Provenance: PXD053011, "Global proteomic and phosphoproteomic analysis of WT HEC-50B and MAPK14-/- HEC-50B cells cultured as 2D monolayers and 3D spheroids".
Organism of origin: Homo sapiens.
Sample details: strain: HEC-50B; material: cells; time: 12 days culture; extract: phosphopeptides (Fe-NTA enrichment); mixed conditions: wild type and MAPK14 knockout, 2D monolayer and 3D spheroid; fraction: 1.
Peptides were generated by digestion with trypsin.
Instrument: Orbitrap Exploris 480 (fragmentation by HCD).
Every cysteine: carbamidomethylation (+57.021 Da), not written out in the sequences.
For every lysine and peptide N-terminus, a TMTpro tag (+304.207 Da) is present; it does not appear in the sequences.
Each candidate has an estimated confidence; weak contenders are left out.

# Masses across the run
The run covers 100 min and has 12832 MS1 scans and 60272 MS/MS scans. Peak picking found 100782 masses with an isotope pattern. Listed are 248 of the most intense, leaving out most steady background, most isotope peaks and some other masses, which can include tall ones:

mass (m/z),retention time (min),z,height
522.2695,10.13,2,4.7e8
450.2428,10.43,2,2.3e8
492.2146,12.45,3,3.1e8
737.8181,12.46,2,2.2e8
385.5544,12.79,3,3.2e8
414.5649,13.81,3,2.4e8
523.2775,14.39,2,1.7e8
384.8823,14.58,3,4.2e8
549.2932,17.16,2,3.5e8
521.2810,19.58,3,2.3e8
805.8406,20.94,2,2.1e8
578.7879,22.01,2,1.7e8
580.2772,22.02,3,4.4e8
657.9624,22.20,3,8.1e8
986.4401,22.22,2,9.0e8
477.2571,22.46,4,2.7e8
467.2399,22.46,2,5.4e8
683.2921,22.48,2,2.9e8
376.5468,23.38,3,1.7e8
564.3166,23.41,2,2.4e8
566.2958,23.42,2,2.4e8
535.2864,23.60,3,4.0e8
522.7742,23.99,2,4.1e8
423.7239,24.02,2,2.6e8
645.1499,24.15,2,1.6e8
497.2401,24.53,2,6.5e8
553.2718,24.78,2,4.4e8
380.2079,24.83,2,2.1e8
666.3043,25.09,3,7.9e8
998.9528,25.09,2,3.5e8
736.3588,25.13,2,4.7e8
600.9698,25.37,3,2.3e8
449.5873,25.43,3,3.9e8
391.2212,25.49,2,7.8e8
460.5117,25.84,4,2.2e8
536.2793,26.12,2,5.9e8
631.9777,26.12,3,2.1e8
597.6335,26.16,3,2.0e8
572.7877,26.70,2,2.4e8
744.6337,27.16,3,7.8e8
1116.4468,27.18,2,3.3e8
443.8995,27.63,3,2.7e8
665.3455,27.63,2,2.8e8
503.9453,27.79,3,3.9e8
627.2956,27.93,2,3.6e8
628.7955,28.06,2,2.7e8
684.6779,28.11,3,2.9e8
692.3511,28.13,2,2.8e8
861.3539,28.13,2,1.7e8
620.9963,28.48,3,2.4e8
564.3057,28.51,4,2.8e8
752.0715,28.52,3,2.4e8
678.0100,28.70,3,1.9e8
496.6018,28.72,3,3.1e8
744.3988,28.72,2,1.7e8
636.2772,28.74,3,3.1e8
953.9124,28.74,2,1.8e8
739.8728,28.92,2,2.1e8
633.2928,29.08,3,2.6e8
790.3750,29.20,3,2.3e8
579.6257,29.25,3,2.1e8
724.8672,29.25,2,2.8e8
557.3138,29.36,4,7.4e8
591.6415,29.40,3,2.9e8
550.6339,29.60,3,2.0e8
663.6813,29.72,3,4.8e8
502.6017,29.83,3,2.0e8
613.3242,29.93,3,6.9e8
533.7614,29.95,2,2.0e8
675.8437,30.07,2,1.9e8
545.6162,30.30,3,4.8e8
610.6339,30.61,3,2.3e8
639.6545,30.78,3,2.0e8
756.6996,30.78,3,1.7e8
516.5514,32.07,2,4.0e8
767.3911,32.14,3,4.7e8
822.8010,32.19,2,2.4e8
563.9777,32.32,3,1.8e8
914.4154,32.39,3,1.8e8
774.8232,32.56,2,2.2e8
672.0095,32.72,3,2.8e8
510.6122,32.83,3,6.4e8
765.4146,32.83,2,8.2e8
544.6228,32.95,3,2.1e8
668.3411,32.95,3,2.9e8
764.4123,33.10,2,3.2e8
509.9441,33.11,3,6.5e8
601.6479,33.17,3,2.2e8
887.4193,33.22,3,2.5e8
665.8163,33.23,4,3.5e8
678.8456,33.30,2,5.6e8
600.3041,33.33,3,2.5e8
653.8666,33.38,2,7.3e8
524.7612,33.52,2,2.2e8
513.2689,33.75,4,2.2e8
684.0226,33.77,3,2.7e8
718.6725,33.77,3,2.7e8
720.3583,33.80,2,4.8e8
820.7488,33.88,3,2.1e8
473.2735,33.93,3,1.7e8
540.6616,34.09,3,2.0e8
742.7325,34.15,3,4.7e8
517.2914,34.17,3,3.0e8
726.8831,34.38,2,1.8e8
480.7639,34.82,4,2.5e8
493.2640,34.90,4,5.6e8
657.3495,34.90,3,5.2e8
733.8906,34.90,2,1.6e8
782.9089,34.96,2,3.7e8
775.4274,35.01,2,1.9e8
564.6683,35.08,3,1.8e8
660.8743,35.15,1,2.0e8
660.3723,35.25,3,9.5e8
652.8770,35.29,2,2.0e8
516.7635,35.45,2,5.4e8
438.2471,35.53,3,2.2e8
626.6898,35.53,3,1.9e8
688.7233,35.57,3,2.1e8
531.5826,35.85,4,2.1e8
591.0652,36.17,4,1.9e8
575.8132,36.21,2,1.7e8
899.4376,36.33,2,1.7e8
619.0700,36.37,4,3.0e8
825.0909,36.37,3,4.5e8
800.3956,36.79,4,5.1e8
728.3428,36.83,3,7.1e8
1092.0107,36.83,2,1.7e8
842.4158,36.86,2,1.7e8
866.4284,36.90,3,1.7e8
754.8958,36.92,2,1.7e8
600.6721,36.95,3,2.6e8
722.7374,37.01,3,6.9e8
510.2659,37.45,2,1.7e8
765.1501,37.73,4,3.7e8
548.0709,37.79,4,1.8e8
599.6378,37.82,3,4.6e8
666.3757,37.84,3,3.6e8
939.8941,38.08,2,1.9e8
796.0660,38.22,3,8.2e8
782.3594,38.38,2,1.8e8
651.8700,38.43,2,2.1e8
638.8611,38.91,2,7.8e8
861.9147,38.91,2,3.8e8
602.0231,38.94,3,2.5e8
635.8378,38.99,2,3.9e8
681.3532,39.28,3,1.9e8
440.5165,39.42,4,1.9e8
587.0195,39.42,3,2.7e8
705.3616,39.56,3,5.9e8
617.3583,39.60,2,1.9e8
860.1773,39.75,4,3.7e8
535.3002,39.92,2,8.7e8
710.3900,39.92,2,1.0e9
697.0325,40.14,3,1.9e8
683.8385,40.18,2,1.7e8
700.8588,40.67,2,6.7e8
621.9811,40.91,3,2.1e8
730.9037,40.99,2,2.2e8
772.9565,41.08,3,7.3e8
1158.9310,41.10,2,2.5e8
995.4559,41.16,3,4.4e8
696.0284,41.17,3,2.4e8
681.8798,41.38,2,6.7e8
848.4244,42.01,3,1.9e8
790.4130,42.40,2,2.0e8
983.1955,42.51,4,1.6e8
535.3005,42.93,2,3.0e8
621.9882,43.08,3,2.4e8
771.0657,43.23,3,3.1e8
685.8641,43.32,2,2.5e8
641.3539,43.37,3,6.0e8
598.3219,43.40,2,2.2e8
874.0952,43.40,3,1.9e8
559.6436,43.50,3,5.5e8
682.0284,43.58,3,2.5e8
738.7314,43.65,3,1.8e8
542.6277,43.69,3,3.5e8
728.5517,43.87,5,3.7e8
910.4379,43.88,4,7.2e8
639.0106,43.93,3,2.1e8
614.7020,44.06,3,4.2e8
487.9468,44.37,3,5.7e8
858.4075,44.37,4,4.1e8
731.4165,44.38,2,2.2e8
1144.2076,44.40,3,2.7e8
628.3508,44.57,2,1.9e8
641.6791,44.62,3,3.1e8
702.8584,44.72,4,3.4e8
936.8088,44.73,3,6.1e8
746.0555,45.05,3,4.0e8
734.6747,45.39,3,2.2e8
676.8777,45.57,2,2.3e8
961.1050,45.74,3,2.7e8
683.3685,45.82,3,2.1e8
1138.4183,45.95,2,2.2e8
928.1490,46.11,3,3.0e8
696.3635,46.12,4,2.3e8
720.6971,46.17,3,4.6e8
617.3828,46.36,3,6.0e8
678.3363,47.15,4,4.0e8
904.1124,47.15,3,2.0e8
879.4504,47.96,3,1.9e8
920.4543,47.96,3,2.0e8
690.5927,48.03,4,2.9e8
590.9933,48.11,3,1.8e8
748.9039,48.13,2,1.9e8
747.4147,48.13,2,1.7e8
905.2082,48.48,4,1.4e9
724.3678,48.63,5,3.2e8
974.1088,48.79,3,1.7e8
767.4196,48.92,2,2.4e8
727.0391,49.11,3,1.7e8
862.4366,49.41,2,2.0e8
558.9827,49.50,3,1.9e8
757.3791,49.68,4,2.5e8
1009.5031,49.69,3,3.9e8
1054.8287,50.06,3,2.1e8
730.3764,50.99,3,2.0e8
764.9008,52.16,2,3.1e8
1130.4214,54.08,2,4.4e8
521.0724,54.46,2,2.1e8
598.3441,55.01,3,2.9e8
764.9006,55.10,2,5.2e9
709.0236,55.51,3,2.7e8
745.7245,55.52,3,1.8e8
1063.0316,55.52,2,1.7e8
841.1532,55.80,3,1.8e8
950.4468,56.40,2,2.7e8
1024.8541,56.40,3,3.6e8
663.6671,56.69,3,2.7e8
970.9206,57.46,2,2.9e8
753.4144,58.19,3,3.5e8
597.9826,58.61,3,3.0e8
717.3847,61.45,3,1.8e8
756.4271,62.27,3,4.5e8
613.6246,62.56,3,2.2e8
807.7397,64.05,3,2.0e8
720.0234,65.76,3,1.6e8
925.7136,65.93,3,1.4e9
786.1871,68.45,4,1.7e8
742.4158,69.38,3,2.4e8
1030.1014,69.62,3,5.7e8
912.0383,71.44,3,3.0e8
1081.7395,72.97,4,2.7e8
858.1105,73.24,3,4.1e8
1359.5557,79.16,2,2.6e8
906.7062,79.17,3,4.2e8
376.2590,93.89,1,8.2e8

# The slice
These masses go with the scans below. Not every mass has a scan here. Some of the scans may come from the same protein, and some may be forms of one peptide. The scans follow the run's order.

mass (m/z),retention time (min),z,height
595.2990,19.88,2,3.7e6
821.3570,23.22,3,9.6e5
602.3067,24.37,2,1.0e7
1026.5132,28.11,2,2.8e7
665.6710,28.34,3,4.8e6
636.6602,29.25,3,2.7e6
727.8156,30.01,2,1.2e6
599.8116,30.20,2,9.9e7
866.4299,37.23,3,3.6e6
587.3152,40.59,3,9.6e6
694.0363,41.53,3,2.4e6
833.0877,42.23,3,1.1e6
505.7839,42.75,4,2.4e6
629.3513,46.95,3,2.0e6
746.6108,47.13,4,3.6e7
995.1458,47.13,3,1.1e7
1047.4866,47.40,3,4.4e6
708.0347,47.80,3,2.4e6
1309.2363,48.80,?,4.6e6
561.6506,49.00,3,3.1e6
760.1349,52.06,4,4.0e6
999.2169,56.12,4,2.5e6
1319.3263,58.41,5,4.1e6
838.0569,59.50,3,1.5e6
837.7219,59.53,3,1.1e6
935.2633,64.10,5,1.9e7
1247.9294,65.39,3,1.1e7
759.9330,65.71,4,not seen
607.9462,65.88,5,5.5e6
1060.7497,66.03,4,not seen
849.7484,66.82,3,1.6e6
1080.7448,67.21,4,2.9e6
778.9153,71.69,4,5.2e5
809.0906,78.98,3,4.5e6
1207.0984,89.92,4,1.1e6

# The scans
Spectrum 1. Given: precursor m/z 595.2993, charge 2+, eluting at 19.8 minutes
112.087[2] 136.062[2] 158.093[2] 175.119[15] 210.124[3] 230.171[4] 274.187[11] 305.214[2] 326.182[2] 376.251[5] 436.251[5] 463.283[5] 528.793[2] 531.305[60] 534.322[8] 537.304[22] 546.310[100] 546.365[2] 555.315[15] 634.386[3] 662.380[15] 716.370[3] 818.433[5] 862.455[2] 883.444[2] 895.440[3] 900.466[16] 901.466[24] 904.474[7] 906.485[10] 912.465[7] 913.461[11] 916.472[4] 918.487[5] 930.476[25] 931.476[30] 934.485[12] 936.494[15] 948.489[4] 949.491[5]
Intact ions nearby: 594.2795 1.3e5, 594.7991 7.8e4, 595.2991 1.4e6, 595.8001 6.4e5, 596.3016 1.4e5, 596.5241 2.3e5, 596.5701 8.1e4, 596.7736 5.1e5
Fragment assignments: p-H3PO4 2+ (546.310); b4 (662.380); y1 (175.119); y2 (274.187); b3 (534.322); b6-H3PO4 (818.433); b1 (376.251); b2 (463.283); a4 (634.386); y7-H3PO4 (716.370); y1-NH3 (158.093); R-NH3 immonium (112.087); cleaved tag (305.214)
Leading candidate: ASAQSS(+79.97)VR
P(correct): 75%
Runners-up: ASAQS(+79.97)SVR, probability 20%

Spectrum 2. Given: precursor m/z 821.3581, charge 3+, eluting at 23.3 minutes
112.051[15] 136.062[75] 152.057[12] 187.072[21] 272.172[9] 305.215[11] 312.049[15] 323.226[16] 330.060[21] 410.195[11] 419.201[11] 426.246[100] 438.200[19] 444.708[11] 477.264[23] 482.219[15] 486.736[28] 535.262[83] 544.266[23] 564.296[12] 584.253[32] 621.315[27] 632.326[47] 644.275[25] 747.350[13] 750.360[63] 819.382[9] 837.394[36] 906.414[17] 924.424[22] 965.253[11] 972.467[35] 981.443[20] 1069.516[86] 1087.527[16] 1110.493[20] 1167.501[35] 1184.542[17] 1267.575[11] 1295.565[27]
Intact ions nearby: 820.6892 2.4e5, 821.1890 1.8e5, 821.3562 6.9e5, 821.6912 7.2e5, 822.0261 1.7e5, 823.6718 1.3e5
Fragment assignments: y4 (426.246); y10-H3PO4 (1069.516); y10-H3PO4 2+ (535.262); b5 (750.360); y6-H3PO4 (632.326); b6 (837.394); y9-H3PO4 (972.467); b10 (1167.501); y10 2+ (584.253); y9-H3PO4 2+ (486.736); b11 (1295.565); b4 (621.315); b2 (477.264); b7 (924.424); int GE (187.072); b8 (981.443); b9 (1110.493); int PPQD (438.200); b7-H2O (906.414); y7-H3PO4 (747.350); b3 (564.296); a11 (1267.575); cleaved tag (305.215); b6-H2O (819.382); y2 (272.172)
Leading candidate: GDSGESSGEGQPPQDHS(+79.97)PGPR
P(correct): 99%

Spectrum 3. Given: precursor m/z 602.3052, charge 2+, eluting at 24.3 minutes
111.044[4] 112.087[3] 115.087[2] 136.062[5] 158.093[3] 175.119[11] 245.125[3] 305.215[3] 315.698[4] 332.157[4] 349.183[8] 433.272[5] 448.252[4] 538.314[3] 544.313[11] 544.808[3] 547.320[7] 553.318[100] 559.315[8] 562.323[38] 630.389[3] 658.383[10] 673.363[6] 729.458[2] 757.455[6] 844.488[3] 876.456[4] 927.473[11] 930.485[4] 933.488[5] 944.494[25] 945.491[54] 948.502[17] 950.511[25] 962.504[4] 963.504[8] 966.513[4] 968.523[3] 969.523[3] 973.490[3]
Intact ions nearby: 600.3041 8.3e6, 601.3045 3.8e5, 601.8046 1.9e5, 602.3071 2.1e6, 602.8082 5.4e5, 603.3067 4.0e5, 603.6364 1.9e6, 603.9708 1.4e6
Fragment assignments: p-H3PO4 2+ (553.318); y1 (175.119); b4-H3PO4 (658.383); b3-H3PO4 (559.315); y3 (349.183); y5 (547.320); b5-H3PO4 (757.455); y7-H3PO4 (673.363); b1 (433.272); y4 (448.252); y3-NH3 (332.157); y1-NH3 (158.093); b6-H3PO4 (844.488); cleaved tag (305.215); y2-NH3 (245.125); R-NH3 immonium (112.087)
Leading candidate: QGS(+79.97)VVSSR
P(correct): 99%

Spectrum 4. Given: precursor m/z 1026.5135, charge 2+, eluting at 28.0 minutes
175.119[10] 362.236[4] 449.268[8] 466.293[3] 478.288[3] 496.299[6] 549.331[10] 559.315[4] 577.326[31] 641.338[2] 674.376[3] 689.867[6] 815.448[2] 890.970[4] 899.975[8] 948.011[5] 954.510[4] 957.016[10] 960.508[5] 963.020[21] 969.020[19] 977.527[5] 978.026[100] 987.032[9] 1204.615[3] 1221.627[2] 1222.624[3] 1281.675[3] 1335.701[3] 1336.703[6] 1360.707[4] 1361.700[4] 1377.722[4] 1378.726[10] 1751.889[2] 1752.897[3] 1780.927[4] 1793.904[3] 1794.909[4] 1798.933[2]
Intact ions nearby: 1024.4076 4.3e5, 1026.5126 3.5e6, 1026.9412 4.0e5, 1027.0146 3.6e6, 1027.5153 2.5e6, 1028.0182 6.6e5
Fragment assignments: b3 (577.326); a3 (549.331); y1 (175.119); b2 (449.268); p-H3PO4 2+ (977.527); b1 (362.236); b3-H2O (559.315); y13-H3PO4 (1377.722); b4 (674.376); y7-H3PO4 (815.448)
Leading candidate: GSQPPPAAESQSS(+79.97)LRR
P(correct): 35%
Runners-up: GSQPPPAAESQS(+79.97)SLRR, probability 30%; GSQPPPAAES(+79.97)QSSLRR, probability 25%

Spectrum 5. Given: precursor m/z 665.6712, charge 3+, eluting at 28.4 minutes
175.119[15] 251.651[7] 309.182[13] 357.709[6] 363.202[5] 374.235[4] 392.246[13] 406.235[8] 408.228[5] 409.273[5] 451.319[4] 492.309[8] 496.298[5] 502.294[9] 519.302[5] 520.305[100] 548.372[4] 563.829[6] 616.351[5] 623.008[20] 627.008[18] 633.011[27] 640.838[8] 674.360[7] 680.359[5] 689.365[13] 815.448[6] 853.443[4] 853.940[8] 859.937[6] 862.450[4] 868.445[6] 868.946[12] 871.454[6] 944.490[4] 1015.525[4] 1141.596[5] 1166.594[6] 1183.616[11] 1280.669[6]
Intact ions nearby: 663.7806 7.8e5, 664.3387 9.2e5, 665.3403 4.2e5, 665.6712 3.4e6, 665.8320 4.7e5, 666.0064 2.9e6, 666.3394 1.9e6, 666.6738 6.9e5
Fragment assignments: b2 (520.305); p-H3PO4 3+ (633.011); y1 (175.119); b1 (392.246); y13-H3PO4 2+ (689.365); y11-H3PO4 (1183.616); b2-H2O (502.294); a2 (492.309); y12-H3PO4 2+ (640.838); b10-NH3 (1280.669); y7-H3PO4 (815.448); y7-H3PO4 2+ (408.228); int PPPA (363.202); y9-H3PO4 (1015.525); y8-H3PO4 (944.490)
Leading candidate: SQPPPAAESQSS(+79.97)LRR
P(correct): 40%
Runners-up: SQPPPAAESQS(+79.97)SLRR, probability 35%; SQPPPAAES(+79.97)QSSLRR, probability 25%

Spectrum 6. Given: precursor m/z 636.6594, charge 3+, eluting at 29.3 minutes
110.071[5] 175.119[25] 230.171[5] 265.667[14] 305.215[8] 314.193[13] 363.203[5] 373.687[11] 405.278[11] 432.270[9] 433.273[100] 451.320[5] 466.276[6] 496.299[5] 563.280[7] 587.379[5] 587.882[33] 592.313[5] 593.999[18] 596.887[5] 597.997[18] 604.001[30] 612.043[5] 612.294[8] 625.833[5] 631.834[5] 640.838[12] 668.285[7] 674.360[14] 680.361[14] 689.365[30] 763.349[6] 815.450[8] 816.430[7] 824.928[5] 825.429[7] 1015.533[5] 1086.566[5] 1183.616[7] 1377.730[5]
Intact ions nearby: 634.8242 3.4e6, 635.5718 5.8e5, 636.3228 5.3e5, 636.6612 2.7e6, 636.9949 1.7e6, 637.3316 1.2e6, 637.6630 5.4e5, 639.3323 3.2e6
Fragment assignments: b1 (433.273); p-H3PO4 3+ (604.001); y13-H3PO4 2+ (689.365); y1 (175.119); y2-NH3 (314.193); y12-H3PO4 2+ (640.838); a1 (405.278); cleaved tag (305.215); y7-H3PO4 (815.450); y11-H3PO4 (1183.616); int PPPAAE (563.280); y11-H3PO4 2+ (592.313); int PPPA (363.203); y9-H3PO4 (1015.533); y10-H3PO4 (1086.566); y13-H3PO4 (1377.730)
Leading candidate: QPPPAAESQSS(+79.97)LRR
P(correct): 40%
Runners-up: QPPPAAESQS(+79.97)SLRR, probability 35%; QPPPAAES(+79.97)QSSLRR, probability 20%

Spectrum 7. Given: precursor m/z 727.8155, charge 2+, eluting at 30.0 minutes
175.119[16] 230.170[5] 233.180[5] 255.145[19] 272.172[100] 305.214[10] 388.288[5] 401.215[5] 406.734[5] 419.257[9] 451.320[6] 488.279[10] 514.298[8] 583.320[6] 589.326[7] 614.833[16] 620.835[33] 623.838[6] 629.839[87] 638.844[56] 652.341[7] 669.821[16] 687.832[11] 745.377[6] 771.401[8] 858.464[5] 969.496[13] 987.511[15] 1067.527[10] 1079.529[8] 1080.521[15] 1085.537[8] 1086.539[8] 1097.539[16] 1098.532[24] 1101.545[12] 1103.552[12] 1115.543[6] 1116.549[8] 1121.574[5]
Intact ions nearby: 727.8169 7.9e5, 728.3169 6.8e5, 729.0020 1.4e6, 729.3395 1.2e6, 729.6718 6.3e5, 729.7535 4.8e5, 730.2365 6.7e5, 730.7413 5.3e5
Fragment assignments: y2 (272.172); y2-NH3 (255.145); y1 (175.119); b2-H3PO4 (488.279); cleaved tag (305.214); b1 (419.257); y4 (514.298); y7-H3PO4 (771.401); b3-H3PO4 (589.326); y5-H3PO4 (583.320); y3 (401.215)
Leading candidate: NS(+79.97)TSS(+79.97)IEPR
P(correct): 90%
Runners-up: NS(+79.97)TS(+79.97)SIEPR, probability 10%

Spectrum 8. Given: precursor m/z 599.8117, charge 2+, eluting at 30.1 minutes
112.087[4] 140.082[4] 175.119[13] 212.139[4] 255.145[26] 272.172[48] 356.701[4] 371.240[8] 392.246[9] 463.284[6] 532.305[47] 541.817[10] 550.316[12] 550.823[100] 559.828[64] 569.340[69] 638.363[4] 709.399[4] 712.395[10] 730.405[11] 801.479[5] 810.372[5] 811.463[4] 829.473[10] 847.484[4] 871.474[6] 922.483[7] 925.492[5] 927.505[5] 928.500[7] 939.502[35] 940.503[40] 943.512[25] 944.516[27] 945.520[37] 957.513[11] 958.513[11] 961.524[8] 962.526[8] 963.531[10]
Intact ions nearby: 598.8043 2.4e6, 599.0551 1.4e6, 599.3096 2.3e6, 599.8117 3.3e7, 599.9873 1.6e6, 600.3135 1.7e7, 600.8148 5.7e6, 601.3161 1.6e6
Fragment assignments: p-H3PO4 2+ (550.823); y5 (569.340); y2 (272.172); b3-H3PO4 (532.305); y2-NH3 (255.145); y1 (175.119); b5-H3PO4 (730.405); b6-H3PO4 (829.473); b1 (392.246); y3 (371.240); b2 (463.284); b5-H2O (810.372); y7-H3PO4 (709.399); R-NH3 immonium (112.087); y6-H3PO4 (638.363)
Leading candidate: SAS(+79.97)PTVPR
P(correct): 99%

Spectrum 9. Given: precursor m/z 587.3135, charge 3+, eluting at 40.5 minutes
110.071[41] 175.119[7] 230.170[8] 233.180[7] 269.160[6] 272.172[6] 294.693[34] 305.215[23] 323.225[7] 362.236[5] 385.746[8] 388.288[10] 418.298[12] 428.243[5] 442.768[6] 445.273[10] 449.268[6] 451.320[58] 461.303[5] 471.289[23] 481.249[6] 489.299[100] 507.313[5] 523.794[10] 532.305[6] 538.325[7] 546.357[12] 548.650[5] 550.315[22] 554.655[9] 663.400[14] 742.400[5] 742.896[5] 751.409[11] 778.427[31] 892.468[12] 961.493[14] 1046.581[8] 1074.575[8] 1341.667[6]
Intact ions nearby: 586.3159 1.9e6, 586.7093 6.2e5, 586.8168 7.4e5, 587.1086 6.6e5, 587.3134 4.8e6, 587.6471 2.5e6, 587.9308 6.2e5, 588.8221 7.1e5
Fragment assignments: y1 (451.320); H immonium (110.071); y2 2+ (294.693); b5 (778.427); cleaved tag (305.215); b3 (550.315); b7-H3PO4 (961.493); b4 (663.400); b6 (892.468); p-H3PO4 3+ (554.655); b8-H3PO4 (1074.575); y4-H3PO4 2+ (385.746); y5-H3PO4 2+ (442.768); b2 (449.268); b3-H2O (532.305); b1 (362.236)
Leading candidate: GSTLDNS(+79.97)LHK
P(correct): 99%

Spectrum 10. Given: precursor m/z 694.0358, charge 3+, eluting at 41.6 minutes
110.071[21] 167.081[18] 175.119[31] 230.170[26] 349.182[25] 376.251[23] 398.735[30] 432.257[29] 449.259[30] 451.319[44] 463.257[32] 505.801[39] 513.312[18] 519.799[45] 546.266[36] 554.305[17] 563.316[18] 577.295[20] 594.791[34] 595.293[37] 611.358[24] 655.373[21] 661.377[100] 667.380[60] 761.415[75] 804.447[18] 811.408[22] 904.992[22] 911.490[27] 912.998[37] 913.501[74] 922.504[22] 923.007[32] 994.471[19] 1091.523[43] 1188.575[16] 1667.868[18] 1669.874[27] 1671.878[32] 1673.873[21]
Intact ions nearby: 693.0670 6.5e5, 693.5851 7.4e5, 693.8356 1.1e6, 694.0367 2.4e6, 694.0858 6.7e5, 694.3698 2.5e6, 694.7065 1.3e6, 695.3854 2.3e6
Fragment assignments: p-H3PO4 3+ (661.377); y7 (761.415); y1 (175.119); y4 (432.257); b6-H3PO4 2+ (611.358); b1 (376.251); b10-H3PO4 2+ (804.447)
Leading candidate: AKS(+79.97)TQDLSEGISR
P(correct): 50%
Runners-up: AKST(+79.97)QDLSEGISR, probability 40%

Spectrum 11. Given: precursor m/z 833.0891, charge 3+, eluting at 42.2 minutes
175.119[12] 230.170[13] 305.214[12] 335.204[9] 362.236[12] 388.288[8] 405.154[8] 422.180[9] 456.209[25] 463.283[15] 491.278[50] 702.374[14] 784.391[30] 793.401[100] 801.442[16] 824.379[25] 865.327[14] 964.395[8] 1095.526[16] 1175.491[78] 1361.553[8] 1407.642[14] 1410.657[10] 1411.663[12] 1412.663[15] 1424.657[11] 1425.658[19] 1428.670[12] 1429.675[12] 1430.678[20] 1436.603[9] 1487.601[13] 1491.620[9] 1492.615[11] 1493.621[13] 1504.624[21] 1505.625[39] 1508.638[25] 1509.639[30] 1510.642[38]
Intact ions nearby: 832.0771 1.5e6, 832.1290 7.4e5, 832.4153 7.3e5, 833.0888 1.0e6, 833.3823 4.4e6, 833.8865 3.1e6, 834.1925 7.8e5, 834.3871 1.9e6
Fragment assignments: y4 (456.209); cleaved tag (305.214); b4 2+ (335.204)
Leading candidate: AVHGVEETSS(+79.97)EVKPPNE
P(correct): 25%
Runners-up: AVHGVEETS(+79.97)SEVKPPNE, probability 20%; AVHGVEET(+79.97)SSEVKPPNE, probability 15%; MLRSGPAS(+79.97)GPSVPTGRAMPSR as its M+1 isotope, probability 10%

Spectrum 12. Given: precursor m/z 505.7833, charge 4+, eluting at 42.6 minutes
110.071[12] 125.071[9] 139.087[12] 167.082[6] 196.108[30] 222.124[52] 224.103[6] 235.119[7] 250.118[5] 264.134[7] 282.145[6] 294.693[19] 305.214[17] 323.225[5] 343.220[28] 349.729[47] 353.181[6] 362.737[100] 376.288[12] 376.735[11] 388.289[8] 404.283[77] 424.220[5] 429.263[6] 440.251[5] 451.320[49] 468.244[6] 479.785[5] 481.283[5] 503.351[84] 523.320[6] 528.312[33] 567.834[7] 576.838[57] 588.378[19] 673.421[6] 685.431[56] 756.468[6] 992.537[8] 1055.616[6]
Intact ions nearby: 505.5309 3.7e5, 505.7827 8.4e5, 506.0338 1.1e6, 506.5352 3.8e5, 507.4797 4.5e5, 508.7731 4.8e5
Fragment assignments: b2 (503.351); b1 (404.283); y8 2+ (576.838); y3 (685.431); y1 (451.320); y7 2+ (528.312); y3 2+ (343.220); y2 (588.378); y2 2+ (294.693); cleaved tag (305.214); H immonium (110.071); a1 (376.288); int PH (235.119); y8-H2O 2+ (567.834); int PPTTA (468.244); b4-H3PO4 (673.421); y4 (756.468); y5 2+ (429.263); y7 (1055.616); y6 2+ (479.785)
Leading candidate: VVTS(+79.97)PPPTTAPHK
P(correct): 95%

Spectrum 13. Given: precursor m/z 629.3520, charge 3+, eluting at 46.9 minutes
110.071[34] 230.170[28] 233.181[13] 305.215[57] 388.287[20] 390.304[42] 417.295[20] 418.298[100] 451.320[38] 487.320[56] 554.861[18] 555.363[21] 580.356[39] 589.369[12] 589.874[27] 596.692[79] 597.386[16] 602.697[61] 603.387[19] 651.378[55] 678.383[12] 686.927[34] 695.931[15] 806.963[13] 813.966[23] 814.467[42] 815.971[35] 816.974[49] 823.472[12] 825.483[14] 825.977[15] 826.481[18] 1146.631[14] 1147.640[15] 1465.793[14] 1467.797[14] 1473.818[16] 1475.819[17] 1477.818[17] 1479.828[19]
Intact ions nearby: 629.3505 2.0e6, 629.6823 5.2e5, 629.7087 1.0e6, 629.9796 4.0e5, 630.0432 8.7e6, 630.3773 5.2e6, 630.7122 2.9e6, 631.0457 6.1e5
Fragment assignments: b1 (418.298); p-H3PO4 3+ (596.692); cleaved tag (305.215); b2-H3PO4 (487.320); y10 2+ (651.378); a1 (390.304); y1 (451.320)
Leading candidate: IS(+79.97)PGSGPGEIRK
P(correct): 65%

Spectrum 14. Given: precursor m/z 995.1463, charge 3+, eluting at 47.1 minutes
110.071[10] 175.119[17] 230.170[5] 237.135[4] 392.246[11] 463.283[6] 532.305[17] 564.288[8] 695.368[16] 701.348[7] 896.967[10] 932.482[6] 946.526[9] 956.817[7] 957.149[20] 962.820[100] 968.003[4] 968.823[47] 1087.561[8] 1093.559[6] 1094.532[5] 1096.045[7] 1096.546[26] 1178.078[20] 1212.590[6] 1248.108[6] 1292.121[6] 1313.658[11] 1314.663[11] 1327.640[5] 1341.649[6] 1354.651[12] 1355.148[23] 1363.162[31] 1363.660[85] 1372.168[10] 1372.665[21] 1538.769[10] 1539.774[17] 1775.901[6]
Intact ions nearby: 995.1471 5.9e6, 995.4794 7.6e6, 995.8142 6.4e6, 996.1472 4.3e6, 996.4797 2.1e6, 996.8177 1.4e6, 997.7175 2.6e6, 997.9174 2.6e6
Fragment assignments: y1 (175.119); y15 M+1 (1539.774); b3-H3PO4 (532.305); b4-H3PO4 (695.368); b1 (392.246); y12 M+1 (1314.663); y12 (1313.658); y15 (1538.769); H immonium (110.071); y10 (1087.561); y5 (564.288); y21 2+ (1096.045); y6 (701.348); b2 (463.283); b8-H3PO4 (1094.532)
Leading candidate: SAS(+79.97)YPCAAPRPGAPETTALHGGFQR
P(correct): 99%

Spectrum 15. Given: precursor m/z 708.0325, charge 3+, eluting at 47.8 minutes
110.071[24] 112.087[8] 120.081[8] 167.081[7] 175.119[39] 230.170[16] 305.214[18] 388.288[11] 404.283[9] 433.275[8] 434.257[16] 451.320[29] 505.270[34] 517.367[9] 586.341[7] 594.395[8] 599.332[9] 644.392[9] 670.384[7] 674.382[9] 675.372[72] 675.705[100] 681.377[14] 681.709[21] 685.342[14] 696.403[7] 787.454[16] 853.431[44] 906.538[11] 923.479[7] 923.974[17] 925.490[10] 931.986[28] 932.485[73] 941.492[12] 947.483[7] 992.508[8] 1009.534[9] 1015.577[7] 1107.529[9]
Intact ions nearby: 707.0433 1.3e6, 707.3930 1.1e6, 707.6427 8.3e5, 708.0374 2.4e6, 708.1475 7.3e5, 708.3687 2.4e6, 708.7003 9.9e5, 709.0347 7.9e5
Fragment assignments: p-H3PO4 3+ M+1 (675.705); p-H3PO4 3+ (675.372); y7 (853.431); y1 (175.119); y8 2+ (505.270); H immonium (110.071); cleaved tag (305.214); y5 (685.342); b14-H3PO4 2+ (925.490); y9-NH3 (1107.529); b4-H3PO4 (674.382); y8 (1009.534); b1 (433.275); F immonium (120.081); R-NH3 immonium (112.087); y8-NH3 (992.508); b7-H3PO4 (1015.577); b8-H3PO4 2+ (586.341); b10-H3PO4 2+ (670.384)
Leading candidate: QAS(+79.97)TLIDRPAPHFER
P(correct): 60%
Runners-up: QAST(+79.97)LIDRPAPHFER, probability 35%

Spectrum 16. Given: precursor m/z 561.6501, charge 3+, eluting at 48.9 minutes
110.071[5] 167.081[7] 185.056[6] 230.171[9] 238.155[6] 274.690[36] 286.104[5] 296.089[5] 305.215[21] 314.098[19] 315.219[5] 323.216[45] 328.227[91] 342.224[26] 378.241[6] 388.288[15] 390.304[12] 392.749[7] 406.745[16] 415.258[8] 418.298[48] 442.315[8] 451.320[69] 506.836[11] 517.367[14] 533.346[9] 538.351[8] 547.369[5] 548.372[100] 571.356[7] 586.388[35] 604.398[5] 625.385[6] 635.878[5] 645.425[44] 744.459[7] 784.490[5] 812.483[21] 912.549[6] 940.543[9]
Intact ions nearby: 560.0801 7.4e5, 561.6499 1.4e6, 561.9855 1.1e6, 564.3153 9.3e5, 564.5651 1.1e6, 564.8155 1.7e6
Fragment assignments: y2 (548.372); y1 (451.320); b1 (418.298); y3 2+ (323.216); y3 (645.425); y2 2+ (274.690); b3-H3PO4 (586.388); cleaved tag (305.215); b5-H3PO4 (812.483); b2 (517.367); a1 (390.304); b6-H3PO4 (940.543)
Leading candidate: LVS(+79.97)PEQPPK
P(correct): 95%

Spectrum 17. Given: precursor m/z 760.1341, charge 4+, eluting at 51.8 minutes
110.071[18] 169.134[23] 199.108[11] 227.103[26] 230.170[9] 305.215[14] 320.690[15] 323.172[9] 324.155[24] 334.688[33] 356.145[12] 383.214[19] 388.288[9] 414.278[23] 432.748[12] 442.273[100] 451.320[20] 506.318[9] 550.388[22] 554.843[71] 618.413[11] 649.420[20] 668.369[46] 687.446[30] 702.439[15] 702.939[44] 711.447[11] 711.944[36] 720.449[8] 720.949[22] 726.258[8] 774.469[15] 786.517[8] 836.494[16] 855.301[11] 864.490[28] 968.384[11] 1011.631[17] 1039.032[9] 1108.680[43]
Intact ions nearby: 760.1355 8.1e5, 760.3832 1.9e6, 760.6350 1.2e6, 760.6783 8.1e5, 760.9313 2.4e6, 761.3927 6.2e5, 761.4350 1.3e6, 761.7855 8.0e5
Fragment assignments: b1 (442.273); y7 2+ (554.843); b3 (668.369); y7 (1108.680); b3 2+ (334.688); y3 (687.446); b5 (864.490); int PE (227.103); int PEP (324.155); a1 (414.278); y2 (550.388); b4 2+ (383.214); H immonium (110.071); y6 (1011.631); a5 (836.494); cleaved tag (305.215); int PEE (356.145); b5 2+ (432.748); int PE-CO (199.108); y6 2+ (506.318); int PPQ (323.172); y4 (786.517)
Leading candidate: HPEPVPEEGS(+79.97)EDELPPQVHKV
P(correct): 90%

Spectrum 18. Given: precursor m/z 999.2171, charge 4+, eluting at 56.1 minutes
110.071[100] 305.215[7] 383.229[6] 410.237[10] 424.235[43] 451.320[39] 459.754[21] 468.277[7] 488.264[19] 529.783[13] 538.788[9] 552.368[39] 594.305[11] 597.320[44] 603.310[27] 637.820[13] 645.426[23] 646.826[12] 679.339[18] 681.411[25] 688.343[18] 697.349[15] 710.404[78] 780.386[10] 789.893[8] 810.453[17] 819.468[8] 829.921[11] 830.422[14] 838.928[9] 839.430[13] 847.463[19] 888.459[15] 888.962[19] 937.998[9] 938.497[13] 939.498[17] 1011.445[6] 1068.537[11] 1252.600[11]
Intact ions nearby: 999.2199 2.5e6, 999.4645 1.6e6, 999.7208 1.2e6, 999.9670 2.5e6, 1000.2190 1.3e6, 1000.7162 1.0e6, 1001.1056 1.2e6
Fragment assignments: H immonium (110.071); b3 (710.404); b2 (597.320); b4 2+ (424.235); y1 (451.320); y2 (552.368); b8 2+ (603.310); y3 (681.411); b5 2+ (459.754); b6 2+ (488.264); b14 2+ M+1 (888.962); b4 (847.463); b10-H2O 2+ (688.343); y5 (939.498); y4 (810.453); b14 2+ (888.459); b10 2+ (697.349); b13-H2O 2+ M+1 (830.422); b13 2+ M+1 (839.430); b7-H2O 2+ (529.783); b15 2+ M+1 (938.497); b9-H2O 2+ (637.820); b9 2+ (646.826); b8-H2O 2+ (594.305); y6 (1068.537); b13-H2O 2+ (829.921); b12-H2O 2+ (780.386); b13 2+ (838.928); b7 2+ (538.788); b15 2+ (937.998); a4 (819.468); cleaved tag (305.215); b1 (468.277); y14-H3PO4 2+ (1011.445); int PSVV (383.229)
Leading candidate: YELHAGTESTPSVVVHVCES(+79.97)ETEEEEETK
P(correct): 55%
Runners-up: YELHAGTESTPSVVVHVCESET(+79.97)EEEEETK, probability 30%; YELHAGTEST(+79.97)PSVVVHVCESETEEEEETK, probability 5%

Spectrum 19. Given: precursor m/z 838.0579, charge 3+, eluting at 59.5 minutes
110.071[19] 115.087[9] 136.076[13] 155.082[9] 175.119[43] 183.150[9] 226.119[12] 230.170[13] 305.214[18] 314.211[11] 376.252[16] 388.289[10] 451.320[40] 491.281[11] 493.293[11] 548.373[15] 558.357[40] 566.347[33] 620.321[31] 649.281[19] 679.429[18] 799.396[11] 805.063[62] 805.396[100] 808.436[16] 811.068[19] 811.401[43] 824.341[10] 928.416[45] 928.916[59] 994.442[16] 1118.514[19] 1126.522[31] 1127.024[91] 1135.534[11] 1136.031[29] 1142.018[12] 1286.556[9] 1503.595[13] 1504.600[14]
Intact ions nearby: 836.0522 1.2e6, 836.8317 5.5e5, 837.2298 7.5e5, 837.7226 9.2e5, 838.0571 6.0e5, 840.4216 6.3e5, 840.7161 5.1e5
Fragment assignments: p-H3PO4 3+ M+1 (805.396); p-H3PO4 3+ (805.063); y15 2+ M+1 (928.916); y15 2+ (928.416); y1 (175.119); b3-H3PO4 (558.357); cleaved tag (305.214); y8 (994.442); b1 (376.252); y12 M+1 (1504.600); y12 (1503.595); Y immonium (136.076); y6 (824.341); y10 (1286.556)
Leading candidate: ALS(+79.97)PVRGCYEAVCCLSER as its M+1 isotope
P(correct): 90%

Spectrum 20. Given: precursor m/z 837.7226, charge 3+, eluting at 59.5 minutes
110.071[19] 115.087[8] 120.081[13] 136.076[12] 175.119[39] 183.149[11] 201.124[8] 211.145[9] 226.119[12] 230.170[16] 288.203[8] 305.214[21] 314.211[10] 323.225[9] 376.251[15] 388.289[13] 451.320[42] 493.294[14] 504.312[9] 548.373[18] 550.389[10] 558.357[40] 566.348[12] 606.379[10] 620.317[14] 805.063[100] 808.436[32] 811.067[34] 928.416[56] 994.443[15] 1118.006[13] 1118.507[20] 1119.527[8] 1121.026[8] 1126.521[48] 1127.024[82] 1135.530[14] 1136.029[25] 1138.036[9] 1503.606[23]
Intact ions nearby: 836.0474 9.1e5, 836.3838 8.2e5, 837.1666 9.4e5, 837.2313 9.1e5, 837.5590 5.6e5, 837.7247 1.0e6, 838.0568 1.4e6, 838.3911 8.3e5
Fragment assignments: p-H3PO4 3+ (805.063); y15 2+ (928.416); b3-H3PO4 (558.357); y1 (175.119); y12 (1503.606); cleaved tag (305.214); y8 (994.443); b1 (376.251); Y immonium (136.076)
Leading candidate: ALS(+79.97)PVRGCYEAVCCLSER
P(correct): 90%

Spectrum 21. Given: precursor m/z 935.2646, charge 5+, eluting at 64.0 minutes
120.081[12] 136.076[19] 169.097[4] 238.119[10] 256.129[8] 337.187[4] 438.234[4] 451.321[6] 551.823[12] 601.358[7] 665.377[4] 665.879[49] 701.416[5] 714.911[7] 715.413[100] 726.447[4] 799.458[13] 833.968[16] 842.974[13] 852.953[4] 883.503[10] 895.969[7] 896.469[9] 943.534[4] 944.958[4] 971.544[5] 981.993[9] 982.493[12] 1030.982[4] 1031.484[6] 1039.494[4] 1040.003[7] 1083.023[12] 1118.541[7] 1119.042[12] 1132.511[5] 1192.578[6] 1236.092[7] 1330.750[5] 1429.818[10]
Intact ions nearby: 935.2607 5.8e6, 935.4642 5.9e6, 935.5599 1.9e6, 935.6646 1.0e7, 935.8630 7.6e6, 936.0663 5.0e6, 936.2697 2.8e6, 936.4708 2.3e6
Fragment assignments: b7 2+ (715.413); b6 2+ (665.879); Y immonium (136.076); b10-H2O 2+ (833.968); b9 2+ (799.458); b10 2+ (842.974); y17-H3PO4 2+ (1083.023); F immonium (120.081); y18-H3PO4 2+ M+1 (1119.042); y15-H3PO4 2+ M+1 (982.493); b4 2+ (551.823); b7 (1429.818); int PAS-H2O (238.119); b11-H2O 2+ (883.503); y13-H3PO4 2+ M+1 (896.469); y15-H3PO4 2+ (981.993); int PAS (256.129); y18-H3PO4 2+ (1118.541); y13-H3PO4 2+ (895.969); b5 2+ (601.358); y1 (451.321); y15 2+ M+1 (1031.484); b6 (1330.750); b13 2+ (971.544); int PA (169.097); y15 2+ (1030.982); y13 2+ (944.958); y3 (726.447)
Leading candidate: KYSDVEVPASVTGYSFASDGDSGTCS(+79.97)PLRHSFQK
P(correct): 40%
Runners-up: KYSDVEVPASVTGYSFASDGDSGTCSPLRHS(+79.97)FQK, probability 25%; KYSDVEVPASVTGYSFASDGDS(+79.97)GTCSPLRHSFQK, probability 15%; KYSDVEVPASVTGYSFASDGDSGT(+79.97)CSPLRHSFQK, probability 5%

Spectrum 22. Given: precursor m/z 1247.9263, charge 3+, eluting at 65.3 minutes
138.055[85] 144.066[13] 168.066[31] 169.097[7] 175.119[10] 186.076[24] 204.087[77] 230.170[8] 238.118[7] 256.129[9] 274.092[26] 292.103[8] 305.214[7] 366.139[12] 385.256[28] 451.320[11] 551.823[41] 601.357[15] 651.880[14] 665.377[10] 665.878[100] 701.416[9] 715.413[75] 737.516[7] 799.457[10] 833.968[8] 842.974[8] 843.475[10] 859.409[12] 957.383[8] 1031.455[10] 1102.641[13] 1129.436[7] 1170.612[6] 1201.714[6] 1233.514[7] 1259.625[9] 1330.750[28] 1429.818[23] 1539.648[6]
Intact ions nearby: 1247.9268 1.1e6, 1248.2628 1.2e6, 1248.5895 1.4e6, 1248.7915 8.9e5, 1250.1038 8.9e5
Fragment assignments: b6 2+ (665.878); b7 2+ (715.413); b4 2+ (551.823); b6 (1330.750); y3 (385.256); b7 (1429.818); b5 2+ (601.357); b4 (1102.641); y8-H3PO4 (859.409); y10-H3PO4 (1031.455); y1 (175.119); b9 2+ (799.457); b10 2+ M+1 (843.475); int PAS (256.129); b10 2+ (842.974); b10-H2O 2+ (833.968); y8 (957.383); y10 (1129.436); y12-H3PO4 (1233.514); cleaved tag (305.214); int PA (169.097); int PAS-H2O (238.118); b1 (737.516); b5 (1201.714)
Leading candidate: KYSDVEVPASVTGYSFASDGDSGTCS(+79.97)PLR as its M+1 isotope
P(correct): 70%
Runners-up: KYSDVEVPASVTGYSFASDGDS(+79.97)GTCSPLR as its M+1 isotope, probability 15%; KYSDVEVPASVTGYSFASDGDSGT(+79.97)CSPLR as its M+1 isotope, probability 5%

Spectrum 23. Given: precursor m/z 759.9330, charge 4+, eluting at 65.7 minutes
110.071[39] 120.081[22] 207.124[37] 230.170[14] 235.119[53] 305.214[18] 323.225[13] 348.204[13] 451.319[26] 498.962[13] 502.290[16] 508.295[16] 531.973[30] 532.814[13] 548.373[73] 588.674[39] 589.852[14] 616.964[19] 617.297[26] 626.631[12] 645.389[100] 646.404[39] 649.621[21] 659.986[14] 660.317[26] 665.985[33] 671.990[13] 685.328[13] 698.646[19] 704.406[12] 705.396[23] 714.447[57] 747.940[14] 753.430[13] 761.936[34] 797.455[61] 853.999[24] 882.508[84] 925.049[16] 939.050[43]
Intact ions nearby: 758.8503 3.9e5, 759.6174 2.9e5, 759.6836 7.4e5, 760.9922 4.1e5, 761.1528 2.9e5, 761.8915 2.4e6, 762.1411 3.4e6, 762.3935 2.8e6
Fragment assignments: b15 2+ (882.508); y2 (548.373); b13 2+ (797.455); y4-H3PO4 (714.447); int PH (235.119); b16 2+ (939.050); b15 3+ (588.674); H immonium (110.071); int PH-CO (207.124); b12 2+ (761.936); b13 3+ (531.973); y1 (451.319); b14 2+ (853.999); b11 2+ (705.396); cleaved tag (305.214); b12 3+ (508.295); b8 2+ (589.852); int LPH (348.204); b12-NH3 2+ (753.430); b18 3+ (704.406)
Leading candidate: RVPVPTSHSGSLALGLPHLPS(+79.97)PK as its M+1 isotope
P(correct): 99%

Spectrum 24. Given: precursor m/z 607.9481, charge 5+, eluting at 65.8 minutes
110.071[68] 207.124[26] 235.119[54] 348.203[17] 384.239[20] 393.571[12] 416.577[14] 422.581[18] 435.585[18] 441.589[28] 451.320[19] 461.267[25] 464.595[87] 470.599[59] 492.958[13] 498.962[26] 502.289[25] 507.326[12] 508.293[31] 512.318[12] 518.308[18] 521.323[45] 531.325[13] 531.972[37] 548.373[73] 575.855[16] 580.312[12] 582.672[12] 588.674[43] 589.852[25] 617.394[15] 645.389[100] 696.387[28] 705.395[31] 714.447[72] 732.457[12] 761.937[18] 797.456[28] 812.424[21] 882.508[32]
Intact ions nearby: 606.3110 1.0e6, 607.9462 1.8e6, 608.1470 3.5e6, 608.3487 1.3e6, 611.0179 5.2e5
Fragment assignments: y2 (548.373); y4-H3PO4 (714.447); H immonium (110.071); b11 3+ (470.599); int PH (235.119); b7 2+ (521.323); b15 3+ (588.674); b13 3+ (531.972); b15 2+ (882.508); b11 2+ (705.395); b12 3+ (508.293); b13 2+ (797.456); b11-H2O 2+ (696.387); b10 3+ (441.589); int PH-CO (207.124); b8 2+ (589.852); y4 (812.424); y1 (451.320); b9 3+ (422.581); b12 2+ (761.937); int LPH (348.203); y3-H3PO4 (617.394); y7-H3PO4 2+ (531.325); b8 3+ (393.571); y7 2+ (580.312); b7-H2O 2+ (512.318)
Leading candidate: RVPVPTSHSGSLALGLPHLPS(+79.97)PK
P(correct): 99%

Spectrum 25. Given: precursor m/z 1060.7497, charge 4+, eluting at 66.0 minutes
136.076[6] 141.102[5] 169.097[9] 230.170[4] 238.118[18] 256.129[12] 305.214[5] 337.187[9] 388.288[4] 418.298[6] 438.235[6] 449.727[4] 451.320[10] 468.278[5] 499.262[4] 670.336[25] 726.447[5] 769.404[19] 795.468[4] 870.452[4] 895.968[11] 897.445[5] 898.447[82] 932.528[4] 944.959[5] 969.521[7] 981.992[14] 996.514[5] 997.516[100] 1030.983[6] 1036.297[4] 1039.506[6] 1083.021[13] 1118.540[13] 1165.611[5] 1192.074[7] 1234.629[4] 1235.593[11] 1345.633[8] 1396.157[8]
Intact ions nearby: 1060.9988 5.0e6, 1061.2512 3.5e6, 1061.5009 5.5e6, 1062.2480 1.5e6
Fragment assignments: b6 (997.516); b5 (898.447); b3 (670.336); b4 (769.404); int PAS-H2O (238.118); y15-H3PO4 2+ (981.992); y17-H3PO4 2+ (1083.021); y18-H3PO4 2+ (1118.540); int PAS (256.129); y20-H3PO4 2+ (1235.593); y13-H3PO4 2+ (895.968); y1 (451.320); int PA (169.097); y22-H3PO4 2+ (1345.633); y23-H3PO4 2+ (1396.157); y19-H3PO4 2+ (1192.074); a6 (969.521); y16-H3PO4 2+ (1039.506); Y immonium (136.076); y15 2+ (1030.983); cleaved tag (305.214); b8 (1165.611); b1 (468.278); y13 2+ (944.959); y3 (726.447); int PA-CO (141.102); a5 (870.452); b9-H2O (1234.629); y4-H3PO4 (795.468); y5-H3PO4 (932.528)
Leading candidate: YSDVEVPASVTGYSFASDGDSGTCSPLRHS(+79.97)FQK
P(correct): 65%
Runners-up: YSDVEVPASVTGYSFASDGDSGTCS(+79.97)PLRHSFQK, probability 20%; YSDVEVPASVTGYSFASDGDS(+79.97)GTCSPLRHSFQK, probability 10%

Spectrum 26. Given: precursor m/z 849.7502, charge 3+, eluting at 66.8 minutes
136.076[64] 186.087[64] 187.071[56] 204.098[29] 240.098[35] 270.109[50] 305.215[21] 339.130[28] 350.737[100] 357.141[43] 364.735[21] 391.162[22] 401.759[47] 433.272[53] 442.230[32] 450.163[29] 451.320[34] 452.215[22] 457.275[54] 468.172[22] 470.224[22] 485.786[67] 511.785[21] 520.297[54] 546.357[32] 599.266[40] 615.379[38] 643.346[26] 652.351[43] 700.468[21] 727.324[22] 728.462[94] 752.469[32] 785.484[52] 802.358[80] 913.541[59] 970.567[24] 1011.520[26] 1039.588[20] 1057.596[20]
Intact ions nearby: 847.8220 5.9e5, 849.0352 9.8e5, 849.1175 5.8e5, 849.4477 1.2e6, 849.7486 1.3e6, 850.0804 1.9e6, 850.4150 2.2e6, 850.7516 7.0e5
Fragment assignments: b4-H3PO4 (728.462); y8 (802.358); Y immonium (136.076); y2-H2O (186.087); b6-H3PO4 (913.541); y2-NH3 (187.071); b1 (433.272); b5-H3PO4 (785.484); int PGD (270.109); int PGDS (357.141); int PGDSLE (599.266); b3-H3PO4 (615.379); b2 (546.357); y2 (204.098); b6 (1011.520); b7-H3PO4 (970.567); int PGDSL (470.224); cleaved tag (305.215); b8-H3PO4 (1057.596)
Leading candidate: QLS(+79.97)LGQGSYTVVQPGDSLEQG
P(correct): 99%

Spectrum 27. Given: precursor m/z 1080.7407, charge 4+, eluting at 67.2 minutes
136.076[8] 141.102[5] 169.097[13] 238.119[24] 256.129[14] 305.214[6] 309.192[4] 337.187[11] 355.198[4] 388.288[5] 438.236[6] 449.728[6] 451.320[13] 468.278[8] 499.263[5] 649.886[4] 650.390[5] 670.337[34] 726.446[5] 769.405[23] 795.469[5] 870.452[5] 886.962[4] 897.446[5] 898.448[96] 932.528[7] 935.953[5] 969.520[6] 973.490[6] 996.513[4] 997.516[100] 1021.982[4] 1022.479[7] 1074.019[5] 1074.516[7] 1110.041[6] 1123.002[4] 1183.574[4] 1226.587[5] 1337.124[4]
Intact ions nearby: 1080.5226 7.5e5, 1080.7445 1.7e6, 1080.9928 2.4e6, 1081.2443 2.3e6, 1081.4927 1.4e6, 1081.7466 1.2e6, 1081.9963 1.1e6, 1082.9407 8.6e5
Fragment assignments: b6 (997.516); b5 (898.448); b3 (670.337); int PAS-H2O (238.119); b4 (769.405); int PAS (256.129); y1 (451.320); int PA (169.097); b1 (468.278); Y immonium (136.076); y5-H3PO4 (932.528); y15-H3PO4 2+ M+1 (1022.479); cleaved tag (305.214); a6 (969.520); int PA-CO (141.102); y3 (726.446); y13-H3PO4 2+ (935.953); y4-H3PO4 (795.469); a5 (870.452); y8-H3PO4 2+ M+1 (650.390); y17-H3PO4 2+ (1123.002); y8-H3PO4 2+ (649.886); y15-H3PO4 2+ (1021.982); int VPAS (355.198)
Leading candidate: YSDVEVPASVTGYSFASDGDSGTCS(+79.97)PLRHS(+79.97)FQK
P(correct): 65%
Runners-up: YSDVEVPASVTGYSFASDGDS(+79.97)GTCSPLRHS(+79.97)FQK, probability 15%; YSDVEVPASVTGYSFASDGDSGT(+79.97)CSPLRHS(+79.97)FQK, probability 5%

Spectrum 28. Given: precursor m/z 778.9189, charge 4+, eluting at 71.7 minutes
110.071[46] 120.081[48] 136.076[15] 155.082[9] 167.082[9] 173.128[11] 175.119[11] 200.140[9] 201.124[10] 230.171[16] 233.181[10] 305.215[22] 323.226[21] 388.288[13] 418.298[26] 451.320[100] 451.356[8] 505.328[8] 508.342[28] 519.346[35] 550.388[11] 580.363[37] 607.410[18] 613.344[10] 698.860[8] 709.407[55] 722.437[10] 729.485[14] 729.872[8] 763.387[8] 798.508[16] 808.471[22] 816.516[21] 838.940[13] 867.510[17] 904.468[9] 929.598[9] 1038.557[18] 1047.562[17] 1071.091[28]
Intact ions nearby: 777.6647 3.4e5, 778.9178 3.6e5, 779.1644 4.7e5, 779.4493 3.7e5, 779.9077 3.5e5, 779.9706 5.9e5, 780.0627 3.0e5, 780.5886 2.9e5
Fragment assignments: y1 (451.320); y3 (709.407); H immonium (110.071); y2 (580.363); b2 (519.346); b1 (418.298); cleaved tag (305.215); y4 (808.471); b5 (816.516); b17-H3PO4 2+ (1047.562); b5-H2O (798.508); b4 (729.485); int LS-CO (173.128); int LS (201.124); b6 (929.598); y9 2+ (729.872)
Leading candidate: ITPLSLQTQGSSHET(+79.97)LNIVEEK
P(correct): 25%
Runners-up: ITPLSLQTQGSS(+79.97)HETLNIVEEK, probability 25%; ITPLSLQTQGS(+79.97)SHETLNIVEEK, probability 25%; ITPLSLQT(+79.97)QGSSHETLNIVEEK, probability 20%

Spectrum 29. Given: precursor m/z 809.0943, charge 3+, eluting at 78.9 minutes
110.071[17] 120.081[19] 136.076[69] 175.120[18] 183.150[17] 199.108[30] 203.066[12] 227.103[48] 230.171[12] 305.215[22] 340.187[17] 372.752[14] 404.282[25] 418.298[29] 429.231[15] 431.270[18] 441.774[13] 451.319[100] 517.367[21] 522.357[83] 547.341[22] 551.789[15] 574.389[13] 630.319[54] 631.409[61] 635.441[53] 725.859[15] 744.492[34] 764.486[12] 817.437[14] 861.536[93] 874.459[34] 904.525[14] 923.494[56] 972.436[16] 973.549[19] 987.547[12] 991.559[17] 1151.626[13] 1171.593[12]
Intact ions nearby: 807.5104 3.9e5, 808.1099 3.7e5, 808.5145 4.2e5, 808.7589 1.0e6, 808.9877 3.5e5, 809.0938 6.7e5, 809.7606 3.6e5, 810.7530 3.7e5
Fragment assignments: y1 (451.319); y5 (861.536); y2 (522.357); Y immonium (136.076); y3 (635.441); int PE (227.103); b7-H3PO4 (874.459); int PE-CO (199.108); b1 (418.298); cleaved tag (305.215); b2 (547.341); y5 2+ (431.270); int LPE (340.187); b7 (972.436); b6-H3PO4 (817.437); int DS (203.066); y4 (764.486); b8-H3PO4 (987.547)
Leading candidate: LEGS(+79.97)GSGLDSYLPELAK as its M+1 isotope
P(correct): 80%
Runners-up: LEGSGS(+79.97)GLDSYLPELAK as its M+1 isotope, probability 20%

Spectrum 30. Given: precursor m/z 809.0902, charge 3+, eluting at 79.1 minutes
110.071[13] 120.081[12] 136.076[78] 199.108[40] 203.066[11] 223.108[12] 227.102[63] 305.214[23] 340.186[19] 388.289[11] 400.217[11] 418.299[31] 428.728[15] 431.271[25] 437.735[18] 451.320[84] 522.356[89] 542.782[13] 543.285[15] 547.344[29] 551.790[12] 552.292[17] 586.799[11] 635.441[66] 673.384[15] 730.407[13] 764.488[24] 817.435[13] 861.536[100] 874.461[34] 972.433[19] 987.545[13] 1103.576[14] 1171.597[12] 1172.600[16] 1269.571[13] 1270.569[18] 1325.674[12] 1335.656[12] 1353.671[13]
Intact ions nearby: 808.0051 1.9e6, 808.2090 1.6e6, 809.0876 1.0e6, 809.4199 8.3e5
Fragment assignments: y5 (861.536); y2 (522.356); y1 (451.320); Y immonium (136.076); y3 (635.441); int PE (227.102); int PE-CO (199.108); b7-H3PO4 (874.461); b1 (418.299); b2 (547.344); y5 2+ (431.271); y4 (764.488); cleaved tag (305.214); b7 (972.433); int LPE (340.186); b10-H2O M+1 (1270.569); b4-H3PO4 (673.384); b6-H3PO4 (817.435); b8-H3PO4 (987.545); b5-H3PO4 (730.407); b10-H2O (1269.571); int DS (203.066)
Leading candidate: LEGS(+79.97)GSGLDSYLPELAK as its M+1 isotope
P(correct): 85%
Runners-up: LEGSGS(+79.97)GLDSYLPELAK as its M+1 isotope, probability 15%

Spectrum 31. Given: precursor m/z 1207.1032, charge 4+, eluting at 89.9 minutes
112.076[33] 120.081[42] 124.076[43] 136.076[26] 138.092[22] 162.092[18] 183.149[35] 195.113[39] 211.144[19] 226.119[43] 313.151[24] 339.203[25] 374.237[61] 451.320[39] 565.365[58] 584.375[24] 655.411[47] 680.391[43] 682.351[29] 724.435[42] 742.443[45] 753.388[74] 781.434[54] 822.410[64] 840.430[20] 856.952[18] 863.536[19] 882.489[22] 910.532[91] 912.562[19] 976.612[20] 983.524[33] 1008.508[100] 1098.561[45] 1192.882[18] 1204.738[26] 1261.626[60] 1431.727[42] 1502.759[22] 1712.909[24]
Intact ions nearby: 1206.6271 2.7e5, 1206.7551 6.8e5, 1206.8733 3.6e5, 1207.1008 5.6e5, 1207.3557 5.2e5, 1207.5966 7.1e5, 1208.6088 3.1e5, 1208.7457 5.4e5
Fragment assignments: b7 (1008.508); b7-H3PO4 (910.532); b4 (753.388); b5-H2O (822.410); y8 (1261.626); y2 (565.365); y4 (781.434); b4-H3PO4 (655.411); b5-H3PO4 (742.443); y7 (1098.561); y3 (680.391); int PQ (226.119); y10 (1431.727); F immonium (120.081); y1 (451.320); int PL-CO (183.149); y6 (983.524); b3 (682.351); Y immonium (136.076); int PIAG (339.203); b3-H3PO4 (584.375); y13 (1712.909); int PQS (313.151); y11 (1502.759); y5 (882.489); b5 (840.430); int PL (211.144); y13 2+ (856.952)
Leading candidate: S(+79.97)PLASPAPQSTSFFSPSFSLGLGDDSFPIAGIYDTTTDNK as its M+1 isotope
P(correct): 85%

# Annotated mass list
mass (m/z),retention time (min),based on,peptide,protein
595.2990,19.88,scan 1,ASAQSS(+79.97)VR (site uncertain),ACAP2
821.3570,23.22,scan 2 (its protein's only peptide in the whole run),GDSGESSGEGQPPQDHS(+79.97)PGPR,ENDOV (rests on one peptide)
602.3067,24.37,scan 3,QGS(+79.97)VVSSR,FRMD8
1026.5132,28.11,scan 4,GSQPPPAAESQSS(+79.97)LRR (site uncertain),EPB41L2
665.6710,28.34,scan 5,SQPPPAAESQSS(+79.97)LRR (site uncertain),EPB41L2
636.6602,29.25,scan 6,QPPPAAESQSS(+79.97)LRR (site uncertain),EPB41L2
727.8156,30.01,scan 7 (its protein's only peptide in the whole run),NS(+79.97)TSS(+79.97)IEPR (site uncertain),MAP4K4 (or a close relative) (rests on one peptide)
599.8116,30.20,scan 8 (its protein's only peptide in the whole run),SAS(+79.97)PTVPR,EVPL (rests on one peptide)
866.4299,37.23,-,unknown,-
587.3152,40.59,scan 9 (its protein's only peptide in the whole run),GSTLDNS(+79.97)LHK,DOCK9 (rests on one peptide)
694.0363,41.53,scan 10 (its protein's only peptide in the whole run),AKS(+79.97)TQDLSEGISR (site uncertain),AKAP5 (rests on one peptide)
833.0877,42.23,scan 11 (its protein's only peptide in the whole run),AVHGVEETSS(+79.97)EVKPPNE (only a guess),"C5orf24, if the peptide is right (rests on one peptide)"
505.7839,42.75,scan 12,VVTS(+79.97)PPPTTAPHK,ADD1
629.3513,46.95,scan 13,IS(+79.97)PGSGPGEIRK (uncertain),"EPB41L2, if the peptide is right"
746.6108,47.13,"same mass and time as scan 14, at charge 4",SAS(+79.97)YPCAAPRPGAPETTALHGGFQR,ATG9A
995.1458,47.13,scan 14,SAS(+79.97)YPCAAPRPGAPETTALHGGFQR,ATG9A
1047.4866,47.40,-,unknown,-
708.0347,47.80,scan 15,QAS(+79.97)TLIDRPAPHFER (site uncertain),EPB41L2
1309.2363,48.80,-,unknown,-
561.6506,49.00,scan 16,LVS(+79.97)PEQPPK,EPB41L2
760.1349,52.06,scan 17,HPEPVPEEGS(+79.97)EDELPPQVHKV,ATG9A
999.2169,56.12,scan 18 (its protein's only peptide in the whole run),YELHAGTESTPSVVVHVCES(+79.97)ETEEEEETK (site uncertain),RCAN3 (rests on one peptide)
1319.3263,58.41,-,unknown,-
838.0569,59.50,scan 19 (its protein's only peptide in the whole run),ALS(+79.97)PVRGCYEAVCCLSER as its M+1 isotope,ID3 (rests on one peptide)
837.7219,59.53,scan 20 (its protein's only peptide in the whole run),ALS(+79.97)PVRGCYEAVCCLSER,ID3 (rests on one peptide)
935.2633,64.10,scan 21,KYSDVEVPASVTGYSFASDGDSGTCS(+79.97)PLRHSFQK (site uncertain),ADD1
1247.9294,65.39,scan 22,KYSDVEVPASVTGYSFASDGDSGTCS(+79.97)PLR as its M+1 isotope (site uncertain),ADD1
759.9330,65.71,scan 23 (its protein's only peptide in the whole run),RVPVPTSHSGSLALGLPHLPS(+79.97)PK as its M+1 isotope,CCDC28B (rests on one peptide)
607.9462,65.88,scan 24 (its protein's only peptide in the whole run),RVPVPTSHSGSLALGLPHLPS(+79.97)PK,CCDC28B (rests on one peptide)
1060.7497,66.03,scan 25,YSDVEVPASVTGYSFASDGDSGTCSPLRHS(+79.97)FQK (site uncertain),ADD1
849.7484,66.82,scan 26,QLS(+79.97)LGQGSYTVVQPGDSLEQG,FRMD8
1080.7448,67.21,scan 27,YSDVEVPASVTGYSFASDGDSGTCS(+79.97)PLRHS(+79.97)FQK (site uncertain),ADD1
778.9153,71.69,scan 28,ITPLSLQTQGSSHET(+79.97)LNIVEEK (site uncertain),EPB41L2
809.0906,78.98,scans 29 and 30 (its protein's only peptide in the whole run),LEGS(+79.97)GSGLDSYLPELAK as its M+1 isotope (site uncertain),DOCK9 (rests on one peptide)
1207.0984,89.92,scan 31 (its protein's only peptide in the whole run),S(+79.97)PLASPAPQSTSFFSPSFSLGLGDDSFPIAGIYDTTTDNK as its M+1 isotope,EVPL (rests on one peptide)

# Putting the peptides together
- Scans 3 and 26: 2 peptides of FERM domain-containing protein 8 (FRMD8, Q9BZ67). These scans cover residues 406-413 and 444-464 of its 464 residues.
- Scans 4, 5, 6, 15, 16 and 28: 6 peptides of Band 4.1-like protein 2 (EPB41L2, O43491). These scans cover residues 46-61, 497-505, 527-541 and 672-693 of its 1005 residues. Scan 13 may belong here too.
- Scans 8 and 31: 2 peptides of Envoplakin (EVPL, Q92817). These scans cover residues 1799-1838 and 2023-2030 of its 2033 residues.
- Scans 9, 29 and 30: 2 peptides of Dedicator of cytokinesis protein 9 (DOCK9, Q9BZ29). These scans cover residues 305-321 and 1215-1224 of its 2069 residues.
- Scans 12, 21, 22, 25 and 27: 4 peptides of Alpha-adducin (ADD1, P35611). These scans cover residues 9-21 and 406-439 of its 737 residues.
- Scans 14 and 17: 2 peptides of Autophagy-related protein 9A (ATG9A, Q7Z3C6). These scans cover residues 759-783 and 819-839 of its 839 residues.